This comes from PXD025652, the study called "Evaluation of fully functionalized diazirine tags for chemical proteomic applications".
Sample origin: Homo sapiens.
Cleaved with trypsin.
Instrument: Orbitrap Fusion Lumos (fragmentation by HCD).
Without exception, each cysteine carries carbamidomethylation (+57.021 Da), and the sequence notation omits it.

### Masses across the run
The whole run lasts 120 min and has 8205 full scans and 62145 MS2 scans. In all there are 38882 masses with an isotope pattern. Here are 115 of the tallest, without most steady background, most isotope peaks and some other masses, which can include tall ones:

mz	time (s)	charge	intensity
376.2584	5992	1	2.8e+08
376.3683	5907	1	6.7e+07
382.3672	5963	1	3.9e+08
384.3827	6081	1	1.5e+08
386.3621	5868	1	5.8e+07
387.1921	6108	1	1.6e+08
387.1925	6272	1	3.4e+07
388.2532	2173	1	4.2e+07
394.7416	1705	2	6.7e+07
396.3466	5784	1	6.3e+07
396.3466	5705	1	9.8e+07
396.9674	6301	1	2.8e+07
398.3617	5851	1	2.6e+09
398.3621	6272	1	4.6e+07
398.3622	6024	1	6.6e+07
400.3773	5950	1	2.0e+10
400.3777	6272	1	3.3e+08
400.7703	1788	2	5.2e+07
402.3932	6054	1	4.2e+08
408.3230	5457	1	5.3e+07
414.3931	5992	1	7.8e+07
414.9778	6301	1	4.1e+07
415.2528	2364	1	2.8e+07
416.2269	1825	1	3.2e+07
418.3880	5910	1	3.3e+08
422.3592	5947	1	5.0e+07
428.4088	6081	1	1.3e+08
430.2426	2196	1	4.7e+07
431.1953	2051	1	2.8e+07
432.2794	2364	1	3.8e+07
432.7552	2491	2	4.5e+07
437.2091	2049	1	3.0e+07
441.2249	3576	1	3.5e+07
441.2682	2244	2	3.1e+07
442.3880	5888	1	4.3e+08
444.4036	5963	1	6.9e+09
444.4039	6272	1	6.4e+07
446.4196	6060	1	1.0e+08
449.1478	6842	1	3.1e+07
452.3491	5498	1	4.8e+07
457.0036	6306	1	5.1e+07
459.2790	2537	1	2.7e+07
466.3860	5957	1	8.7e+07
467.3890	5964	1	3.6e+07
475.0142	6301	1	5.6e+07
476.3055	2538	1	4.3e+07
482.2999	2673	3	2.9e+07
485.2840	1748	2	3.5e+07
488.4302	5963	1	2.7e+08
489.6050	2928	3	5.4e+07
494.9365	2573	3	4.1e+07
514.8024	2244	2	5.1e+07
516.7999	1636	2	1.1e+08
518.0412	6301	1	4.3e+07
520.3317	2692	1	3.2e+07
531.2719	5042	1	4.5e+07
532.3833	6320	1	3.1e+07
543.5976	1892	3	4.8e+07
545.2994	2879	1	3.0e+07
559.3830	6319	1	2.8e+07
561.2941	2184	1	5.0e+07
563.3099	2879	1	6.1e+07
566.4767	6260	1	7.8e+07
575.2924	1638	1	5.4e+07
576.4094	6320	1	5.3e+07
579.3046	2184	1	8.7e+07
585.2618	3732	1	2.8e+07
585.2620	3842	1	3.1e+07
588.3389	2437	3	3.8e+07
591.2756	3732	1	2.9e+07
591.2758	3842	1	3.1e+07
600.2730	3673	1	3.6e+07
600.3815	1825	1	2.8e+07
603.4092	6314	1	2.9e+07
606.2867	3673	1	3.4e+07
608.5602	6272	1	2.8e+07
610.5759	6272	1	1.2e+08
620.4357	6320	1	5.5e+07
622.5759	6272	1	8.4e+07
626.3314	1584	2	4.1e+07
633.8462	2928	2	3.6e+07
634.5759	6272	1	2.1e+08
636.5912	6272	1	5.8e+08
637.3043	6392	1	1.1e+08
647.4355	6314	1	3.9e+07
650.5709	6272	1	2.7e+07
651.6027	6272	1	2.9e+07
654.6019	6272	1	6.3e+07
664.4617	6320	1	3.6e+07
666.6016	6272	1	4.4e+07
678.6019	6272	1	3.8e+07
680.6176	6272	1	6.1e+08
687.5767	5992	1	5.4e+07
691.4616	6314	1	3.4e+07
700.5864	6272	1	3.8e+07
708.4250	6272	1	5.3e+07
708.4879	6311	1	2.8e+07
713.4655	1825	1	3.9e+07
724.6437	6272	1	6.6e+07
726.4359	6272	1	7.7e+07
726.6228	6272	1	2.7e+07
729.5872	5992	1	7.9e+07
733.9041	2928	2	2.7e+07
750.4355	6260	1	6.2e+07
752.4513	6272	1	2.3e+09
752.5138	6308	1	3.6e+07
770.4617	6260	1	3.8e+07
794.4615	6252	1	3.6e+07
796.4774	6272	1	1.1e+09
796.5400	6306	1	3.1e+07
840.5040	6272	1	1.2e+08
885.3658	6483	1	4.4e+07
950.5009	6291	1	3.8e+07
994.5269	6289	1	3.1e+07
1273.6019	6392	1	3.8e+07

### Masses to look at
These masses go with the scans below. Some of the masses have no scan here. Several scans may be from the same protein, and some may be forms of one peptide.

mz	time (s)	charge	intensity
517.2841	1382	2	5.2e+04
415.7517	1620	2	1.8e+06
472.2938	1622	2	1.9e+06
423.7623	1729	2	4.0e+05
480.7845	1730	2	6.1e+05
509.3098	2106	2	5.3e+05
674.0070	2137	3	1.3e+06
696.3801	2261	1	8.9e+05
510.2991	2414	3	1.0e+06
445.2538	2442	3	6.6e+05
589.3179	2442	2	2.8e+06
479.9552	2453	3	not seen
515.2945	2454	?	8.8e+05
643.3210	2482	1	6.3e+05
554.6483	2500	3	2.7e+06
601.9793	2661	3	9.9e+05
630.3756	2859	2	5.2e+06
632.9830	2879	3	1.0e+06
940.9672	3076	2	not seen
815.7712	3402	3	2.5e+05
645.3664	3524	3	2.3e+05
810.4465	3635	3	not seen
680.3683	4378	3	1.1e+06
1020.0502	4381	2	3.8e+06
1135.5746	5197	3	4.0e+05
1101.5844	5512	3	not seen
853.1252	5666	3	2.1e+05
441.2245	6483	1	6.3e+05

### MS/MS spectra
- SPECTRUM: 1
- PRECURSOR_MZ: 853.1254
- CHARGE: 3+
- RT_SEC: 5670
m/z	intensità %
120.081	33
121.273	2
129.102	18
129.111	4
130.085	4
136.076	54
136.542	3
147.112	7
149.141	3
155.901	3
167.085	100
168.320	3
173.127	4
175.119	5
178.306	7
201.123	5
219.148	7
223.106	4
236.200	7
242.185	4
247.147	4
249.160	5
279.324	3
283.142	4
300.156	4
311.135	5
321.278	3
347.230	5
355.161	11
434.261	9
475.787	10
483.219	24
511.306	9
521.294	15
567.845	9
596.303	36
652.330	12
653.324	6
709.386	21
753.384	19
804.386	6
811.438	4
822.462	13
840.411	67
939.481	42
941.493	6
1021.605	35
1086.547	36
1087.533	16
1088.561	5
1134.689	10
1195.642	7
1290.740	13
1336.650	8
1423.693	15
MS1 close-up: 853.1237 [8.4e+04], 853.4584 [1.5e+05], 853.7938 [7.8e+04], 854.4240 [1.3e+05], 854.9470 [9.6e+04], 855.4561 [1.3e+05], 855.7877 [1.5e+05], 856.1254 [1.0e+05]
Labelled peaks:
147.112: y1
347.230: y3
434.261: y4
521.294: y5
652.330: y6
753.384: y7
840.411: y8
939.481: y9
1086.547: y10
1336.650: y12
1423.693: y13
355.161: b4
483.219: b5
596.303: b6
709.386: b7
822.462: b8
475.787: b9^2+
1021.605: b10
511.306: b10^2+
1134.689: b11
567.845: b11^2+
129.102: y1-H2O
130.085: y1-NH3
242.185: y2-H2O
1290.740: b13-H2O
173.127: internal IS-CO
201.123: internal IS
120.081: Imm-F
136.076: Imm-Y
Best hit: (-17.03)-QTAAQLILKAISSYFVSTMSSSIK
Match probability: 0.99

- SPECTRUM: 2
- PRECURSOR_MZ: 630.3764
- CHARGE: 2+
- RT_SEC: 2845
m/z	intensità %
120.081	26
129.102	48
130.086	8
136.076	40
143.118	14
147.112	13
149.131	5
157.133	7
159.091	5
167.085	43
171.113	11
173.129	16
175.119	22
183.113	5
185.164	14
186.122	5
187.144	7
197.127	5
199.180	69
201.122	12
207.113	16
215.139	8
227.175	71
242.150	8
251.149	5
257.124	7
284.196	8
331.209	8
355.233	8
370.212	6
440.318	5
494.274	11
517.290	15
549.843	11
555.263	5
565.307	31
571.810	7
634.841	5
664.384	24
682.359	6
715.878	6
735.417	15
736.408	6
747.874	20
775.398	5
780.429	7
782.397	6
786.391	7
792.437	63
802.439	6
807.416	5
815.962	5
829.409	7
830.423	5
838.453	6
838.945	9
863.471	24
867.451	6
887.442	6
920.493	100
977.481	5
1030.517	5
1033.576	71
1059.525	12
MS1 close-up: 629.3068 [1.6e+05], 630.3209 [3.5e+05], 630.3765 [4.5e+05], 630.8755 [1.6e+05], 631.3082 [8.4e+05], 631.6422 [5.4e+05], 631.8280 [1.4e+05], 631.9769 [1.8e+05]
Labelled peaks:
175.119: y1
331.209: y3
494.274: y4
565.307: y5
664.384: y6
735.417: y7
792.437: y8
863.471: y9
920.493: y10
1033.576: y11
517.290: y11^2+
227.175: b2
775.398: y8-NH3
199.180: a2
143.118: internal LG-CO
171.113: internal LG
242.150: internal LGA
257.124: internal GAGA
284.196: internal LLG
355.233: internal LLGA
136.076: Imm-Y
Best hit: LLLGAGAVAYGVR
Match probability: 0.99

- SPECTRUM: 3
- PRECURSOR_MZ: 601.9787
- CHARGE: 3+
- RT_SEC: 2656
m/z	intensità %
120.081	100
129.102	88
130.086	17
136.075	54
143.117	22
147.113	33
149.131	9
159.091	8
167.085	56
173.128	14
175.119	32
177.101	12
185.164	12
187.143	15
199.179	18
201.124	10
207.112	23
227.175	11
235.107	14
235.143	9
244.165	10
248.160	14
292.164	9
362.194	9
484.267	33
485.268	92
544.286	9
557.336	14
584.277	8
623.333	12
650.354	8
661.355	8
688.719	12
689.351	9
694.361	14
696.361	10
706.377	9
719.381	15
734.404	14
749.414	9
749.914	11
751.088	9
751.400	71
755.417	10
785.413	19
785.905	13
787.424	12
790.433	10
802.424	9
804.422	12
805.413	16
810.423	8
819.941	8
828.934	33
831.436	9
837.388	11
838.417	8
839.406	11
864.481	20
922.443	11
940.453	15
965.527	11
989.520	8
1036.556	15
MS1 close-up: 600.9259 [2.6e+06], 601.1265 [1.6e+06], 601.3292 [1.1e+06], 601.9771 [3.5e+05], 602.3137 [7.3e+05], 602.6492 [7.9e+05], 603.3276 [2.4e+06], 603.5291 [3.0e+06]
Labelled peaks:
147.113: y1
248.160: y2
623.333: y5
751.400: y7
864.481: y8
965.527: y9
1036.556: y10
785.413: y14^2+
828.934: y15^2+
235.107: b2
839.406: b7
940.453: b8
129.102: y1-H2O
130.086: y1-NH3
719.381: y13-H2O^2+
819.941: y15-H2O^2+
922.443: b8-H2O
207.112: a2
292.164: internal YK
120.081: Imm-F
136.075: Imm-Y
Best hit: FSNQYKATIGADFLTK
Match probability: 0.99

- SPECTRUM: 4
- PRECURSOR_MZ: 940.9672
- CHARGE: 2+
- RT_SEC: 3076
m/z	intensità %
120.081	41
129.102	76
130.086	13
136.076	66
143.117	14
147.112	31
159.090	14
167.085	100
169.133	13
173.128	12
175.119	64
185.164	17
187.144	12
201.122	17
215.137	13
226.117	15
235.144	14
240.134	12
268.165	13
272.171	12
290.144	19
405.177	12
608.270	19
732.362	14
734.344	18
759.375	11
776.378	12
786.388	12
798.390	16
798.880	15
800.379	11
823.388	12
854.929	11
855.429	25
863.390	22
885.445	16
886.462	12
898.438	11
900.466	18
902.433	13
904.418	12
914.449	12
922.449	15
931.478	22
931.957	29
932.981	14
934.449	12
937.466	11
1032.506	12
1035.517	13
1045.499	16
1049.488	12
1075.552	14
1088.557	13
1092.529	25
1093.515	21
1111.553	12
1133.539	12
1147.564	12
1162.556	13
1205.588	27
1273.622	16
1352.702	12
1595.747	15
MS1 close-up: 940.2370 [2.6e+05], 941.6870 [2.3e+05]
Labelled peaks:
175.119: y1
290.144: y2
405.177: y3
734.344: y6
863.390: y7
1092.529: y9
1352.702: y11
1595.747: y14
798.390: y14^2+
854.929: y15^2+
268.165: b3-H2O
931.957: prec-H2O^2+
120.081: Imm-F
Best hit: ATIGADFLTKEVMVDDR
Match probability: 0.90

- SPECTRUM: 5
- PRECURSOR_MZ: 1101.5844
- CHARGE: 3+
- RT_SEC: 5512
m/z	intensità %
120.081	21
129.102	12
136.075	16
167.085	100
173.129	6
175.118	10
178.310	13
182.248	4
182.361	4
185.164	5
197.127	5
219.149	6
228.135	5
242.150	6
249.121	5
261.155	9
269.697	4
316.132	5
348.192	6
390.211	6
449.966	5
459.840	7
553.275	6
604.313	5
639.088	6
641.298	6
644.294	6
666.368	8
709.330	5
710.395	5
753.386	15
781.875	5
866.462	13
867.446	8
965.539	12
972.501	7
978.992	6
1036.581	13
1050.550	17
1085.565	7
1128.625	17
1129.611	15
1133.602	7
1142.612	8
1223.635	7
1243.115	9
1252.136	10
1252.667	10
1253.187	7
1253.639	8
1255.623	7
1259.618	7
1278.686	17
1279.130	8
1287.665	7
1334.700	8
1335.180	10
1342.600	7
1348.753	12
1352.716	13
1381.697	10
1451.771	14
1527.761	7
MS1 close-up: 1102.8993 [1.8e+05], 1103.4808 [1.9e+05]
Labelled peaks:
1352.716: y25^2+
129.102: b2^2+
242.150: b4^2+
1527.761: b28^2+
1252.136: y23-NH3^2+
136.075: Imm-Y
Best hit: KKPEDSPSDDDVLIVYELTPTAEQKALATK isolated at M+1
Match probability: 0.50

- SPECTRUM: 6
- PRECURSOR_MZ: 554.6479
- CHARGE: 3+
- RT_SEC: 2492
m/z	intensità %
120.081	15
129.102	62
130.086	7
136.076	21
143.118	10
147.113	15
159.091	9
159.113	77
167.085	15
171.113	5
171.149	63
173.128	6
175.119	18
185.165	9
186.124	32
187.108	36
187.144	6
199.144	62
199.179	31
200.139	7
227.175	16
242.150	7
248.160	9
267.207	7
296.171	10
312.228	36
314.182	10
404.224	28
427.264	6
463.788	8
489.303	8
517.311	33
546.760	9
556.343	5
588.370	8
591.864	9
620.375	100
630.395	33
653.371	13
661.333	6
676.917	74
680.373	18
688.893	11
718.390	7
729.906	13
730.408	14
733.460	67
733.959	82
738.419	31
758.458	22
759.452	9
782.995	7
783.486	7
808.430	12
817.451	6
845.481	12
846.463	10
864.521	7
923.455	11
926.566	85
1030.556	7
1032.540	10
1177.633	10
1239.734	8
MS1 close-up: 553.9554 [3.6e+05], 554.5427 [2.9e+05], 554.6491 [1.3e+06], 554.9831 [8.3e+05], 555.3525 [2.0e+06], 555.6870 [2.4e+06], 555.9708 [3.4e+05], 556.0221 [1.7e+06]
Labelled peaks:
175.119: y1
404.224: y3
517.311: y4
630.395: y5
758.458: y6
845.481: y7
1030.556: y9
1177.633: y10
653.371: y11^2+
688.893: y12^2+
738.419: y13^2+
187.108: b2
817.451: b8
1032.540: b10
680.373: b13^2+
729.906: y13-NH3^2+
159.113: a2
120.081: Imm-F
730.408: y13-NH3^2+ iso1
Best hit: SVVAKFNASQLITQR
Match probability: 0.99

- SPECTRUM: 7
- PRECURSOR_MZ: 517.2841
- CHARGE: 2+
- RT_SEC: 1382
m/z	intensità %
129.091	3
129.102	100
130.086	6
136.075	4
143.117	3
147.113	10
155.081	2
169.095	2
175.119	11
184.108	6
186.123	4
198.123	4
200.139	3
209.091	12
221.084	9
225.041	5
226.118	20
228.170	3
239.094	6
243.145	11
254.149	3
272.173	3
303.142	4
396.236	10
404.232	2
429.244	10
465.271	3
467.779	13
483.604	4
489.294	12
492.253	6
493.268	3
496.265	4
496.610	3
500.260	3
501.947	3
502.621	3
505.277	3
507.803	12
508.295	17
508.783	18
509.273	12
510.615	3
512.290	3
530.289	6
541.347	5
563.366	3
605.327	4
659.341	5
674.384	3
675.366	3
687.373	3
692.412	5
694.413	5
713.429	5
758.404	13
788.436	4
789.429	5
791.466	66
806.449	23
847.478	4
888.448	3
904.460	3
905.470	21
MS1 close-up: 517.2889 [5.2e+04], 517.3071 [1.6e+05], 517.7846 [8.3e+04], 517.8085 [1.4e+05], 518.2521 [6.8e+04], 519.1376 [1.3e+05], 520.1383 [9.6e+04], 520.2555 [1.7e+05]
Labelled peaks:
147.113: y1
429.244: y4
530.289: y5
659.341: y6
758.404: y7
905.470: y8
605.327: b5
129.102: y1-H2O
130.086: y1-NH3
512.290: y5-H2O
888.448: y8-NH3
Best hit: KFVETPGQK
Match probability: 0.95

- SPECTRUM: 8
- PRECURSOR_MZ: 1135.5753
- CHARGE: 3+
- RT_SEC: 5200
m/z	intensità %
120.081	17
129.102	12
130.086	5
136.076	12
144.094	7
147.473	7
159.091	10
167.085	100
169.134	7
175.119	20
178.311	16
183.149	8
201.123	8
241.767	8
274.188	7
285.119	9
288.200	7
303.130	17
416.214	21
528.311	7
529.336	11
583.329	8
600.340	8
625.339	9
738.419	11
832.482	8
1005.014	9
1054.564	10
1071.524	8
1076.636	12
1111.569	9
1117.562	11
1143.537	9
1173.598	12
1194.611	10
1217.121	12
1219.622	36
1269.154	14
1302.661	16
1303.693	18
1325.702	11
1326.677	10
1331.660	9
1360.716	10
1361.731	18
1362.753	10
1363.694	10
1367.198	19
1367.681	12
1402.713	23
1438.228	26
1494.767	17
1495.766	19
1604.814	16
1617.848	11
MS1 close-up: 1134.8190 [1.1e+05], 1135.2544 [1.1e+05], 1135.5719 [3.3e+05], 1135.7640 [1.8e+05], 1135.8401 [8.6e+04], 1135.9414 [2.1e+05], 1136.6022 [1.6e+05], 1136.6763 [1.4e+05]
Labelled peaks:
175.119: y1
288.200: y2
832.482: y7
1361.731: y12
1604.814: y14
1302.661: y23^2+
1367.198: y24^2+
1402.713: y25^2+
1438.228: y26^2+
1494.767: y27^2+
303.130: b3
416.214: b4
600.340: b6
285.119: b3-H2O
159.091: Imm-W
Best hit: STNLLAAETASLEEQLQGWGEVMLMADKVLR isolated at M+1
Match probability: 0.90

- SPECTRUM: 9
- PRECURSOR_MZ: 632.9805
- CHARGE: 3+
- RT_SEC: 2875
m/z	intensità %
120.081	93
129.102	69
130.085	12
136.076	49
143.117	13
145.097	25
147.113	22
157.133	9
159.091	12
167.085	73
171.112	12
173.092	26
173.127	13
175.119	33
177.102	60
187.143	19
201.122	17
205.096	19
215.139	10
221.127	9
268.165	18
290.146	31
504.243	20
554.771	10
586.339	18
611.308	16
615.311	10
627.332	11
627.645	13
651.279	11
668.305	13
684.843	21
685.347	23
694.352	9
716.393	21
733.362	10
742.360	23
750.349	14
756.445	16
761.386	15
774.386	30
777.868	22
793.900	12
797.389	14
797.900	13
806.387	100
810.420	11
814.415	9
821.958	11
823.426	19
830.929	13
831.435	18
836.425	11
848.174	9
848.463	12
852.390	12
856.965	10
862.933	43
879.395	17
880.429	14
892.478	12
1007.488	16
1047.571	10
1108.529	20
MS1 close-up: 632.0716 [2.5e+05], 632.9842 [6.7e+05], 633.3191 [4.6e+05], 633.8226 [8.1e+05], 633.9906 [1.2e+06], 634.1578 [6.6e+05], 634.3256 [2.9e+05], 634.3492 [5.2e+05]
Against scan 4, this peptide measures about 16.00 Da heavier. Shared peaks include that scan's y1 and y2. Shifted by that mass, divided by the ion's charge: scan 4's y6 to 750.349, y7 to 879.395, y9 to 1108.529, y14^2+ to 806.387, y15^2+ to 862.933.
Labelled peaks:
175.119: y1
290.146: y2
504.243: y4
651.279: y5
750.349: y6
879.395: y7
1007.488: y8
1108.529: y9
554.771: y9^2+
611.308: y10^2+
684.843: y11^2+
742.360: y12^2+
777.868: y13^2+
806.387: y14^2+
862.933: y15^2+
173.092: b2
733.362: y12-H2O^2+
774.386: y14-CH4SO^2+
797.389: y14-H2O^2+
830.929: y15-CH4SO^2+
268.165: b3-H2O
145.097: a2
143.117: internal IG-CO
171.112: internal IG
187.143: internal TI-CO
215.139: internal TI
120.081: Imm-F
685.347: y11^2+ iso1
831.435: y15-CH4SO^2+ iso1
Best hit: ATIGADFLTKEVM(+15.99)VDDR
Match probability: 0.99

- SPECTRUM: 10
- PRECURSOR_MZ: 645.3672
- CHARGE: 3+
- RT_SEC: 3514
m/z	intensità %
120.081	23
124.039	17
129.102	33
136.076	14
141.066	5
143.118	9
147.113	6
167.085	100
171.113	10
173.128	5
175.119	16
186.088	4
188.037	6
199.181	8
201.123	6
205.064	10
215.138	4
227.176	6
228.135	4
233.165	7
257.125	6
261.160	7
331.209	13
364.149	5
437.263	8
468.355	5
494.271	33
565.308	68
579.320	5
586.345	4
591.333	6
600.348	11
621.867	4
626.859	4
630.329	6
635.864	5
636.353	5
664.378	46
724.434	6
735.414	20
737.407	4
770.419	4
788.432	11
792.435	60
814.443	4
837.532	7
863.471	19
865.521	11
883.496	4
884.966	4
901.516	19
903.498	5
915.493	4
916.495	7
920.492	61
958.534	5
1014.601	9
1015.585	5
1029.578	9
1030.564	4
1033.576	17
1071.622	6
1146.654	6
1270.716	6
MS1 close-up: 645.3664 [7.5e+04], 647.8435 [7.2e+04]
Against scan 2, the neutral mass is about 674.34 Da heavier. Shared peaks include that scan's y4, y5, y6, y7, y8, y9, y10 and y11. Shifted by that mass: that scan's b2 to 901.516 (b9 here).
Labelled peaks:
175.119: y1
331.209: y3
494.271: y4
565.308: y5
664.378: y6
735.414: y7
792.435: y8
863.471: y9
920.492: y10
1033.576: y11
1146.654: y12
865.521: y18^2+
205.064: b2
788.432: b8
901.516: b9
1014.601: b10
1071.622: b11
600.348: b13^2+
1270.716: b14
635.864: b14^2+
621.867: y13-NH3^2+
141.066: b2-CH4SO
724.434: b8-CH4SO
770.419: b8-H2O
883.496: b9-H2O
591.333: b13-H2O^2+
626.859: b14-H2O^2+
143.118: internal LG-CO
171.113: internal LG
186.088: internal GAG
199.181: internal LL-CO
227.176: internal LL
228.135: internal GAV
257.125: internal GAGA
468.355: internal LKLL
136.076: Imm-Y
Best hit: GM(+15.99)GTALKLLLGAGAVAYGVR
Match probability: 0.99

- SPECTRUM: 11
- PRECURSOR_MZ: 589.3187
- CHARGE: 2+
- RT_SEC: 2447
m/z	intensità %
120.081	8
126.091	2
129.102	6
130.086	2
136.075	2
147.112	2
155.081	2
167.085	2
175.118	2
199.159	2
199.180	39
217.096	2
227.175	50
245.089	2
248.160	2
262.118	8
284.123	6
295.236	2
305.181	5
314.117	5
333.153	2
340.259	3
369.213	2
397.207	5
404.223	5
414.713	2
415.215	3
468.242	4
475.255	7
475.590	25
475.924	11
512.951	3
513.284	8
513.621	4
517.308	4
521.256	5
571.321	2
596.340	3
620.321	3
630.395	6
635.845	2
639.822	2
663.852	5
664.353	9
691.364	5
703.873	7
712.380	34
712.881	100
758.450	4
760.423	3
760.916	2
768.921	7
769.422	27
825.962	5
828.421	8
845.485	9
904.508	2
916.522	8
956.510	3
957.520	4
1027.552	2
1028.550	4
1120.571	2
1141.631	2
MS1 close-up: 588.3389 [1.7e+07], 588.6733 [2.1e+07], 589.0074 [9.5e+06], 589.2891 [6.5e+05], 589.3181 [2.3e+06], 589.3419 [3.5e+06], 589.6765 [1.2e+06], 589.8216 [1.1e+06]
Against scan 6, this peptide measures about 484.30 Da lighter. Shared peaks include scan 6's y1, y3, y4, y5, y6 and y7. Shifted by that mass: scan 6's b8 to 333.153 (b3 here).
Labelled peaks:
175.118: y1
404.223: y3
517.308: y4
630.395: y5
758.450: y6
845.485: y7
916.522: y8
262.118: b2
333.153: b3
245.089: b2-NH3
120.081: Imm-F
Best hit: FNASQLITQR
Match probability: 0.90
Likely also present: LLLPGELAKHAVSEGTK [z=3] - y1 147.112, b2 227.175, y2 248.160, y3 305.181, b3 340.259, y5 521.256, y6 620.321, y7 691.364, y8 828.421, y9 956.510, y10 1027.552

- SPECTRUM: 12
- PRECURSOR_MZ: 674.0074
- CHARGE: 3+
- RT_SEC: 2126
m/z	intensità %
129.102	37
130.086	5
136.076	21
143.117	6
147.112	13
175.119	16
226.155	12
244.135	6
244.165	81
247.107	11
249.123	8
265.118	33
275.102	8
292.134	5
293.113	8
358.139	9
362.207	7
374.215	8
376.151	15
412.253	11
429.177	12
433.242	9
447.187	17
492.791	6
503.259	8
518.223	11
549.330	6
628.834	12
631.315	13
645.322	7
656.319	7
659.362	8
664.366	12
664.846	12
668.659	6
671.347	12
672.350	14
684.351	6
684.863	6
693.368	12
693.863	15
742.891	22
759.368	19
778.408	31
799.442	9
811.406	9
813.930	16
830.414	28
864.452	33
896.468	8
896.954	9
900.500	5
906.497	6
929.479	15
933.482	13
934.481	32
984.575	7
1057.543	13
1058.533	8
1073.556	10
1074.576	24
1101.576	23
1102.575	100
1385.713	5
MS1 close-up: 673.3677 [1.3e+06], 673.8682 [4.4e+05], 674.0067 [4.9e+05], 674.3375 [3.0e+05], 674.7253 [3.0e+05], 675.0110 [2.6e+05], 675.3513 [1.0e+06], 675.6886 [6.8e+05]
Labelled peaks:
175.119: y1
374.215: y3
503.259: y4
631.315: y5
759.368: y6
830.414: y7
929.479: y8
1057.543: y9
628.834: y11^2+
1385.713: y12
693.368: y12^2+
742.891: y13^2+
778.408: y14^2+
813.930: y15^2+
864.452: y16^2+
293.113: b2
684.351: y12-H2O^2+
275.102: b2-H2O
376.151: b3-H2O
447.187: b4-H2O
518.223: b5-H2O
265.118: a2
136.076: Imm-Y
693.863: y12^2+ iso1
Best hit: EYTAAVEAKQVAQQEAQR
Match probability: 0.99

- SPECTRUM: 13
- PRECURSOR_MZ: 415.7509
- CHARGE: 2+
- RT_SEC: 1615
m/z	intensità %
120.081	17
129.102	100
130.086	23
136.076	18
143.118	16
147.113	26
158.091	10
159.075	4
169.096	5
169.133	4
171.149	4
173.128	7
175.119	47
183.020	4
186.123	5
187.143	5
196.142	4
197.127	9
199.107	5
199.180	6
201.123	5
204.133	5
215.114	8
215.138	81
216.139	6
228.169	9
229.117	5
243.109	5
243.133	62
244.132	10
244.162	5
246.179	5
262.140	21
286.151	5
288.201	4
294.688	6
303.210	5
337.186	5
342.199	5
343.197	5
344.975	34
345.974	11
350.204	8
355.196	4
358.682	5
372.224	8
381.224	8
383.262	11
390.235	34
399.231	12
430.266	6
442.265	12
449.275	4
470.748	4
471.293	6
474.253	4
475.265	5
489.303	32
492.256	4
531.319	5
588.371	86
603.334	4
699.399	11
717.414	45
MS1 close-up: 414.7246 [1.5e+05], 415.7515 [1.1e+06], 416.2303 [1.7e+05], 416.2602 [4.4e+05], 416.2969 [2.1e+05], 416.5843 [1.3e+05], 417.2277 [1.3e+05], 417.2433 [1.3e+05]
Labelled peaks:
147.113: y1
262.140: y2
390.235: y3
489.303: y4
588.371: y5
294.688: y5^2+
717.414: y6
243.133: b2
342.199: b3
129.102: y1-H2O
130.086: y1-NH3
244.132: y2-H2O
372.224: y3-H2O
471.293: y4-H2O
699.399: y6-H2O
350.204: y6-H2O^2+
215.138: a2
201.123: internal EV-CO
228.169: internal VK
229.117: internal EV
343.197: internal VKD
442.265: internal VVKD
216.139: a2 iso1
Best hit: LEVVKDK
Match probability: 0.99

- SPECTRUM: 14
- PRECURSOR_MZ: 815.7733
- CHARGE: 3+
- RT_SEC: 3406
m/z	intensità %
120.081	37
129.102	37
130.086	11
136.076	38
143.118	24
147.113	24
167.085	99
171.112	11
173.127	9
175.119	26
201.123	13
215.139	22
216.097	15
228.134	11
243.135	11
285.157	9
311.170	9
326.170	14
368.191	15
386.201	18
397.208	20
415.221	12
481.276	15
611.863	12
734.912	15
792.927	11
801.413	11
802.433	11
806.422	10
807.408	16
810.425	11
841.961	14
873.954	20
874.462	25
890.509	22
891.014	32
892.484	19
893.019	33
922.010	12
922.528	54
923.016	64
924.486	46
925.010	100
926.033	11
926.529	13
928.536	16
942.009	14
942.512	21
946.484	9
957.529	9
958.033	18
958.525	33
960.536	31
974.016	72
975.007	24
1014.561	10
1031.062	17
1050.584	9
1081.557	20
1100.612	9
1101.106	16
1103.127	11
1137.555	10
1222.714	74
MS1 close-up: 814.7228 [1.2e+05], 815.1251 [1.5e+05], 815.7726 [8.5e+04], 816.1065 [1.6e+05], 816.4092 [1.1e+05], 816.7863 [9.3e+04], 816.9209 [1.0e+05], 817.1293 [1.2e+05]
Labelled peaks:
175.119: y1
1222.714: y11
611.863: y11^2+
734.912: y13^2+
873.954: y15^2+
924.486: y16^2+
974.016: y17^2+
171.112: b2
285.157: b3
386.201: b4
841.961: y15-CH4SO^2+
892.484: y16-CH4SO^2+
368.191: b4-H2O
481.276: b5-H2O
942.009: b17-H2O^2+
942.512: b17-NH3^2+
143.118: a2
326.170: internal VPE
136.076: Imm-Y
874.462: y15^2+ iso1
Best hit: GINTLVTYDM(+15.99)VPEPKIIDAALR
Match probability: 0.90

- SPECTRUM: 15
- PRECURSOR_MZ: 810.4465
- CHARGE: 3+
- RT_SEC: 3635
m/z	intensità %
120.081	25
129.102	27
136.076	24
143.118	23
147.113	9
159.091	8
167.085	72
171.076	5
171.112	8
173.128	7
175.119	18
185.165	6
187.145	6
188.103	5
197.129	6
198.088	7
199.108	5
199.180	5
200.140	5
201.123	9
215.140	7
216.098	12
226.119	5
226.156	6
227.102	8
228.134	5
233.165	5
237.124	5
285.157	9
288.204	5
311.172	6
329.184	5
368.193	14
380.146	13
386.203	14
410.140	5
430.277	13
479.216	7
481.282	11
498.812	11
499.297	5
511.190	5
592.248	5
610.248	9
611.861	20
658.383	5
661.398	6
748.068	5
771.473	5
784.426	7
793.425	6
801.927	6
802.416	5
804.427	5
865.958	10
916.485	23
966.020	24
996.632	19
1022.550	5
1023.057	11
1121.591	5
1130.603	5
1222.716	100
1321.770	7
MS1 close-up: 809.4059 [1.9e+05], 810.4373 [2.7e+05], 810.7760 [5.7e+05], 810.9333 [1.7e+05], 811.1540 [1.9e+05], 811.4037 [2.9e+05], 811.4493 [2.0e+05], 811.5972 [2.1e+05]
Against scan 14, the neutral mass is about 15.98 Da lighter. The peaks in common include scan 14's b2, b3, b4, y1, y11 and y11^2+. Moved by the same mass, divided by the ion's charge: that scan's y15^2+ to 865.958, y16^2+ to 916.485, y17^2+ to 966.020.
Labelled peaks:
175.119: y1
288.204: y2
430.277: y4
658.383: y6
771.473: y7
996.632: y9
498.812: y9^2+
1222.716: y11
611.861: y11^2+
1321.770: y12
661.398: y12^2+
784.426: y14^2+
865.958: y15^2+
916.485: y16^2+
966.020: y17^2+
1022.550: y18^2+
171.112: b2
285.157: b3
386.203: b4
499.297: b5
1121.591: y20-NH3^2+
368.193: b4-H2O
481.282: b5-H2O
143.118: a2
804.427: prec-H2O^3+
173.128: internal VT-CO
187.145: internal TL-CO
188.103: internal NT-CO
197.129: internal VP
198.088: internal NT-H2O
199.108: internal PE-CO
200.140: internal IN-CO
201.123: internal VT
215.140: internal TL
216.098: internal NT
226.156: internal PK
227.102: internal PE
228.134: internal IN
311.172: internal INT-H2O
329.184: internal INT
380.146: internal TYD
410.140: internal YDM
479.216: internal VTYD
511.190: internal TYDM
136.076: Imm-Y
1023.057: y18^2+ iso1
Best hit: GINTLVTYDMVPEPKIIDAALR
Match probability: 0.90

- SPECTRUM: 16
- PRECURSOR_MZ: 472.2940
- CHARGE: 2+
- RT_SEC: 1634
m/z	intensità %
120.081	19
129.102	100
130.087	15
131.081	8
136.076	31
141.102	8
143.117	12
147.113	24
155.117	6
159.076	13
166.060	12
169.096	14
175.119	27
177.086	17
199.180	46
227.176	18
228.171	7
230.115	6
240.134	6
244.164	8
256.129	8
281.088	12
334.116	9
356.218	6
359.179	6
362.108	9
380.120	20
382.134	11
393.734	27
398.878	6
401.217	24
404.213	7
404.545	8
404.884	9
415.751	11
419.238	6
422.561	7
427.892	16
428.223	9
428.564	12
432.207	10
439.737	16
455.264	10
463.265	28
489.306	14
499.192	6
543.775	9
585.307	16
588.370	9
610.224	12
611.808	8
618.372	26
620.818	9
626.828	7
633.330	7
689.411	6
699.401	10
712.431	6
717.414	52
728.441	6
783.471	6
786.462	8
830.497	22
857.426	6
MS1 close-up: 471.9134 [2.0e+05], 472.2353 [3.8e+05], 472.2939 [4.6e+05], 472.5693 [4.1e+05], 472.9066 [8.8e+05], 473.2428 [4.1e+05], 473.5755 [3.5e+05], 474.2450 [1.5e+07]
Against scan 13, the neutral mass is about 113.09 Da heavier. The peaks in common include scan 13's y1, y4, y5 and y6. Shifted by that mass: that scan's b2 to 356.218 (b3 here).
Labelled peaks:
147.113: y1
489.306: y4
588.370: y5
717.414: y6
830.497: y7
415.751: y7^2+
227.176: b2
356.218: b3
129.102: y1-H2O
130.087: y1-NH3
699.401: y6-H2O
199.180: a2
Best hit: ILEVVKDK
Match probability: 0.98

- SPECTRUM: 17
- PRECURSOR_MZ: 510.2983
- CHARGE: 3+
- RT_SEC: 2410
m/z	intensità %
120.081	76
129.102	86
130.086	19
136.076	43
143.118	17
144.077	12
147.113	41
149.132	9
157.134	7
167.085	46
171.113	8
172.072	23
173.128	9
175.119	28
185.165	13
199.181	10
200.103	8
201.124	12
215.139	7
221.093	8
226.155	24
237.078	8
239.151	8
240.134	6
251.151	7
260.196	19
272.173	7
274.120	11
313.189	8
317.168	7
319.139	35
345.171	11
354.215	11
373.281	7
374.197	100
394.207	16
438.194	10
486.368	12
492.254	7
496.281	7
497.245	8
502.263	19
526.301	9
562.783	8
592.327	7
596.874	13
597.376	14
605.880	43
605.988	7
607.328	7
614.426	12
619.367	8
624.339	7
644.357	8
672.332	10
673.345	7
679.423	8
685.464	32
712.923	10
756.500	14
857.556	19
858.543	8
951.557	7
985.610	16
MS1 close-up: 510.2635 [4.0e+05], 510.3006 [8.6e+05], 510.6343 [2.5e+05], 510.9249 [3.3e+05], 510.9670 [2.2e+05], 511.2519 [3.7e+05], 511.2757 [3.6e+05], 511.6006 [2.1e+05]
Labelled peaks:
147.113: y1
260.196: y2
373.281: y3
486.368: y4
614.426: y5
685.464: y6
756.500: y7
857.556: y8
985.610: y9
605.880: y11^2+
679.423: y12^2+
172.072: b2
319.139: b3
129.102: y1-H2O
130.086: y1-NH3
596.874: y11-H2O^2+
597.376: y11-NH3^2+
144.077: a2
313.189: internal AQL
354.215: internal PKQ
526.301: internal PKQTA
120.081: Imm-F
Best hit: NGFPKQTAAQLILK
Match probability: 0.99

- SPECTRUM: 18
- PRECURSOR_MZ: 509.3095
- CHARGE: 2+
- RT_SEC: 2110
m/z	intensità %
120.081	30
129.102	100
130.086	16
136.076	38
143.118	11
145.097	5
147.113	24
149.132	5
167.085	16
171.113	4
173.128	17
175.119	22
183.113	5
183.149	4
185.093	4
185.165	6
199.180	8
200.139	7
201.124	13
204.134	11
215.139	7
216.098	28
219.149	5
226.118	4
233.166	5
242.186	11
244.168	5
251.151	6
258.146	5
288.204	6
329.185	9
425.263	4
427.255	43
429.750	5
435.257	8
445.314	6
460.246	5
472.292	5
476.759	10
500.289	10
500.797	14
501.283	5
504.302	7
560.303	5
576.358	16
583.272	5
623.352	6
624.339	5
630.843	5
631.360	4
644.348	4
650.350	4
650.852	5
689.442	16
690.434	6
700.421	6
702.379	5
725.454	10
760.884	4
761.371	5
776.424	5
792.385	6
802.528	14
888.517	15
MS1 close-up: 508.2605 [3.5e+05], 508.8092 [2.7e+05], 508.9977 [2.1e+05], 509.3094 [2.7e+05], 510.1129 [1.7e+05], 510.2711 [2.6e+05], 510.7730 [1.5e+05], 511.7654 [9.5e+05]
Labelled peaks:
147.113: y1
204.134: y2
445.314: y4
576.358: y5
689.442: y6
802.528: y7
216.098: b2
329.185: b3
129.102: y1-H2O
130.086: y1-NH3
427.255: b8-H2O^2+
500.797: prec-NH3^2+
Best hit: TNLLMLKGK
Match probability: 0.99

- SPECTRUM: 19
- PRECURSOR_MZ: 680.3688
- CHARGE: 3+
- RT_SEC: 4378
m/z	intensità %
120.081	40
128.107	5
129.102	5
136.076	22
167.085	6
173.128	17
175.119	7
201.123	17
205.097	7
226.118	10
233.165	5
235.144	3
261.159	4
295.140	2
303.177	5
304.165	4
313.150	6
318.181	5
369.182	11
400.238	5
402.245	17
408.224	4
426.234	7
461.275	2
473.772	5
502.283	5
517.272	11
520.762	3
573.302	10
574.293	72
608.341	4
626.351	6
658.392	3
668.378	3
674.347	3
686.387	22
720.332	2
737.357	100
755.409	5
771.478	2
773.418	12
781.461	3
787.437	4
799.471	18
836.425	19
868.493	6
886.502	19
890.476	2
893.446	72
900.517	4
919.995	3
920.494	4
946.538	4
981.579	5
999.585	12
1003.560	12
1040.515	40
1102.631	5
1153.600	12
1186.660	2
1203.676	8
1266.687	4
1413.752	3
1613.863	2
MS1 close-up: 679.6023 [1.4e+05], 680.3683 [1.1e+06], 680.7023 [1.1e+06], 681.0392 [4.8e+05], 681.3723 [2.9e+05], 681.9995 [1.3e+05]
Labelled peaks:
175.119: y1
303.177: y2
402.245: y3
517.272: y4
574.293: y5
737.357: y6
369.182: y6^2+
836.425: y7
893.446: y8
1040.515: y9
520.762: y9^2+
1153.600: y10
1266.687: y11
1413.752: y12
1613.863: y14
919.995: y16^2+
201.123: b2
426.234: b4
626.351: b6
773.418: b7
886.502: b8
999.585: b9
1203.676: b11
720.332: y6-NH3
408.224: b4-H2O
608.341: b6-H2O
755.409: b7-H2O
868.493: b8-H2O
981.579: b9-H2O
1186.660: b11-NH3
173.128: a2
205.097: internal FG
226.118: internal PQ
233.165: internal LF-CO
261.159: internal LF
295.140: internal PQS-H2O
304.165: internal FGV
313.150: internal PQS
318.181: internal LFG
461.275: internal SLFI
573.302: internal PQSLF
686.387: internal PQSLFI
120.081: Imm-F
136.076: Imm-Y
920.494: y16^2+ iso1
Best hit: VTPQSLFILFGVYGDVQR
Match probability: 0.99

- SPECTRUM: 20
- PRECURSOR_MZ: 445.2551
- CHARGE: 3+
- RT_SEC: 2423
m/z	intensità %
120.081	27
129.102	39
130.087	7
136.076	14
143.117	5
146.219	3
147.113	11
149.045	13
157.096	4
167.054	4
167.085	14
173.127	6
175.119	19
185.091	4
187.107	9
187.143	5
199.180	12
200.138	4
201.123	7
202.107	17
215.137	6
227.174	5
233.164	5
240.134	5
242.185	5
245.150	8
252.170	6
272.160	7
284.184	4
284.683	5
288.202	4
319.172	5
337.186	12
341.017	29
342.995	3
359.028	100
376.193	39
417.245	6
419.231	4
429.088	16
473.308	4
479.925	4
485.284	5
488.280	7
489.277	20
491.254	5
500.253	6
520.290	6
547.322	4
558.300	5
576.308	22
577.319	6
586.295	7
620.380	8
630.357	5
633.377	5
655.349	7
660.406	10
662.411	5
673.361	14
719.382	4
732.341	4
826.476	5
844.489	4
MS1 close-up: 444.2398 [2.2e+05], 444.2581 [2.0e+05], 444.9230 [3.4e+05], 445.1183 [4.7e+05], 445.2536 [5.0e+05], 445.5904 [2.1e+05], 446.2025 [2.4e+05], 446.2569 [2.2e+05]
Labelled peaks:
175.119: y1
319.172: y3
376.193: y4
489.277: y5
576.308: y6
673.361: y7
337.186: y7^2+
242.185: b2
660.406: b6
844.489: b8
558.300: y6-H2O
655.349: y7-H2O
826.476: b8-H2O
272.160: internal SIA
419.231: internal SIAF
120.081: Imm-F
Best hit: LKSIAFPSIGSGR isolated at M+1
Match probability: 0.90

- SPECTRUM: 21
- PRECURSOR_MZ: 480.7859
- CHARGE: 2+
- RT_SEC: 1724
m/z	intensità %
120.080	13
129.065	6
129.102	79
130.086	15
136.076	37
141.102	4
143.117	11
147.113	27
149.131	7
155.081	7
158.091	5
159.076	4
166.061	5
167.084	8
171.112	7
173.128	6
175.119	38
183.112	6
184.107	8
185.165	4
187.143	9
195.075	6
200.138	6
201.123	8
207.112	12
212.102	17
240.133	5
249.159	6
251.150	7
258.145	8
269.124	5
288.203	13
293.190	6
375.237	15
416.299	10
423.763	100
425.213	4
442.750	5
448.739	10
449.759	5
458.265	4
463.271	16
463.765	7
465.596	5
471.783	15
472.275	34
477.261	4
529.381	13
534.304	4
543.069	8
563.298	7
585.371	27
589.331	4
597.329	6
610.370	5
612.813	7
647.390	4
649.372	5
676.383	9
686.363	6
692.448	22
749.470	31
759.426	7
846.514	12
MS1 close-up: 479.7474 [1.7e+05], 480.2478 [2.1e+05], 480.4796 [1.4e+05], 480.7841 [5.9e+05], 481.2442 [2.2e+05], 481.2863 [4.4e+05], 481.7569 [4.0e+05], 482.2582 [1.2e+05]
Labelled peaks:
175.119: y1
288.203: y2
416.299: y3
529.381: y4
692.448: y5
749.470: y6
375.237: y6^2+
846.514: y7
423.763: y7^2+
212.102: b2
269.124: b3
158.091: y1-NH3
195.075: b2-NH3
184.107: a2
471.783: prec-H2O^2+
472.275: prec-NH3^2+
155.081: internal PG
136.076: Imm-Y
Best hit: NPGYIKLR
Match probability: 0.99

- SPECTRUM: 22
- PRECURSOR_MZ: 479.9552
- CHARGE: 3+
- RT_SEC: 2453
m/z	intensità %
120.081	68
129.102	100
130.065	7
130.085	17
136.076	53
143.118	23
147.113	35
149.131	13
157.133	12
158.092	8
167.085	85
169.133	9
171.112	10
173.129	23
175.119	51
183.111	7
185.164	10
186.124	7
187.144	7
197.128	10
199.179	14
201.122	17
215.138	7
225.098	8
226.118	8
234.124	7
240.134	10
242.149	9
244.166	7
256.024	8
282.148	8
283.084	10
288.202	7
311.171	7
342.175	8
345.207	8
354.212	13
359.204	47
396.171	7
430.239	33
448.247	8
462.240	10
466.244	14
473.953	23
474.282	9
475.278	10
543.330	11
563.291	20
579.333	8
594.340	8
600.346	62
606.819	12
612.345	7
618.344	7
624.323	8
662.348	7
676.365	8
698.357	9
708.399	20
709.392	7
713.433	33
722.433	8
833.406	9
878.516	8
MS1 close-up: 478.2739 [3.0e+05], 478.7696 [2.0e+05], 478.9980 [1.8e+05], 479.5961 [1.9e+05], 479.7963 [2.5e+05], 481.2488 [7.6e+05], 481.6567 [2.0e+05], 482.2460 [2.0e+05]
Labelled peaks:
175.119: y1
359.204: y3
430.239: y4
543.330: y5
600.346: y6
713.433: y7
612.345: b5
158.092: y1-NH3
342.175: y3-NH3
225.098: b2-H2O
466.244: b4-H2O
594.340: b5-H2O
708.399: b6-NH3
354.212: b6-H2O^2+
878.516: b8-NH3
473.953: prec-H2O^3+
474.282: prec-NH3^3+
242.149: internal GLA
Best hit: QNIQKILGLAPSR
Match probability: 0.99

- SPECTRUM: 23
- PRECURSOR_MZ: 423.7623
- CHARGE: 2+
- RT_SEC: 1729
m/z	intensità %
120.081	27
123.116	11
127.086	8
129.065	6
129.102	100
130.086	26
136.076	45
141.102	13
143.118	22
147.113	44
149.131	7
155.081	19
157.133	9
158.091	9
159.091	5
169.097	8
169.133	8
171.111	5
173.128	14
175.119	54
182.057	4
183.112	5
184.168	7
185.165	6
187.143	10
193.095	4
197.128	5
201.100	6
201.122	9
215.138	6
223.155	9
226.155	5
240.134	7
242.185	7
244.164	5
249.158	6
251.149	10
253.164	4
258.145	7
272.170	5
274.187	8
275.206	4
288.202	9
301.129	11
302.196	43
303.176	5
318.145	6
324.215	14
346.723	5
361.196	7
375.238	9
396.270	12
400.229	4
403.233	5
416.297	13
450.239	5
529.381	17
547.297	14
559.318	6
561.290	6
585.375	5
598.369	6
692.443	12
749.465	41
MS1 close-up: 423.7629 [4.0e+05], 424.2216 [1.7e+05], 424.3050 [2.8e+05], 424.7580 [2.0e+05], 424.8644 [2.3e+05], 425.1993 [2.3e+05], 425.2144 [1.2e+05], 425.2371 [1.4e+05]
Compared with scan 21, this peptide measures about 114.05 Da lighter. The peaks in common include that scan's y1, y2, y3, y4, y5, y6 and y6^2+. Shifted by that mass: scan 21's b3 to 155.081 (b2 here).
Labelled peaks:
175.119: y1
288.202: y2
416.297: y3
529.381: y4
692.443: y5
346.723: y5^2+
749.465: y6
375.238: y6^2+
155.081: b2
318.145: b3
559.318: b5
158.091: y1-NH3
127.086: a2
136.076: Imm-Y
Best hit: PGYIKLR
Match probability: 0.99

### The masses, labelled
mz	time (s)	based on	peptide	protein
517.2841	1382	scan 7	KFVETPGQK	SSB
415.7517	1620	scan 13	LEVVKDK	COX5A
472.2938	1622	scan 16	ILEVVKDK	COX5A
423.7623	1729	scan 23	PGYIKLR	PHB2
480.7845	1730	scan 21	NPGYIKLR	PHB2
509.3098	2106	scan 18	TNLLMLKGK	PTBP1 (or a close relative)
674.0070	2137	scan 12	EYTAAVEAKQVAQQEAQR	PHB2
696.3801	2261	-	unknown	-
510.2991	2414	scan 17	NGFPKQTAAQLILK	MACROH2A1
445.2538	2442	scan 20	LKSIAFPSIGSGR isolated at M+1	MACROH2A1
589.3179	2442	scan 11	FNASQLITQR	PHB2
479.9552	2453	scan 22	QNIQKILGLAPSR	TMCO1
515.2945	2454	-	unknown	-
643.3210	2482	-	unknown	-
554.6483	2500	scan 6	SVVAKFNASQLITQR	PHB2
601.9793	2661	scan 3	FSNQYKATIGADFLTK	RAB7A
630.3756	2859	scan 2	LLLGAGAVAYGVR	PHB2
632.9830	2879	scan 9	ATIGADFLTKEVM(+15.99)VDDR	RAB7A
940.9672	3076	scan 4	ATIGADFLTKEVMVDDR	RAB7A
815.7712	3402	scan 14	GINTLVTYDM(+15.99)VPEPKIIDAALR	COX5A
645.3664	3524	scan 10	GM(+15.99)GTALKLLLGAGAVAYGVR	PHB2
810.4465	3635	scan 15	GINTLVTYDMVPEPKIIDAALR	COX5A
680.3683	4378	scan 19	VTPQSLFILFGVYGDVQR	PTBP1
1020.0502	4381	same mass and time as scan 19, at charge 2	VTPQSLFILFGVYGDVQR	PTBP1
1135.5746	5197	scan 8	STNLLAAETASLEEQLQGWGEVMLMADKVLR isolated at M+1	ARL6IP1
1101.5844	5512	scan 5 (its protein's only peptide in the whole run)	KKPEDSPSDDDVLIVYELTPTAEQKALATK isolated at M+1 (uncertain)	RANBP2, if the peptide is right (rests on one peptide)
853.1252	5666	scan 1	(-17.03)-QTAAQLILKAISSYFVSTMSSSIK	MACROH2A1
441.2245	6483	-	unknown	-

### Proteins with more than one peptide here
- Scans 1, 17 and 20: 3 peptides of Core histone macro-H2A.1 (MACROH2A1, O75367). These scans cover residues 303-344 of its 369 residues.
- Scans 2, 6, 10, 11, 12, 21 and 23: 7 peptides of Prohibitin-2 (PHB2, Q99623). These scans cover residues 18-37, 143-157, 192-209 and 245-252 of its 299 residues.
- Scans 3, 4 and 9: 2 peptides of Ras-related protein Rab-7a (RAB7A, P51149). These scans cover residues 33-55 of its 207 residues.
- Scans 13, 14, 15 and 16: 3 peptides of Cytochrome c oxidase subunit 5A, mitochondrial (COX5A, P20674). These scans cover residues 73-94 and 108-115 of its 150 residues.
- Scans 18 and 19: 2 peptides of Polypyrimidine tract-binding protein 1 (PTBP1, P26599). These scans cover residues 86-94 and 375-392 of its 557 residues. 1 of the peptides could also come from a close relative.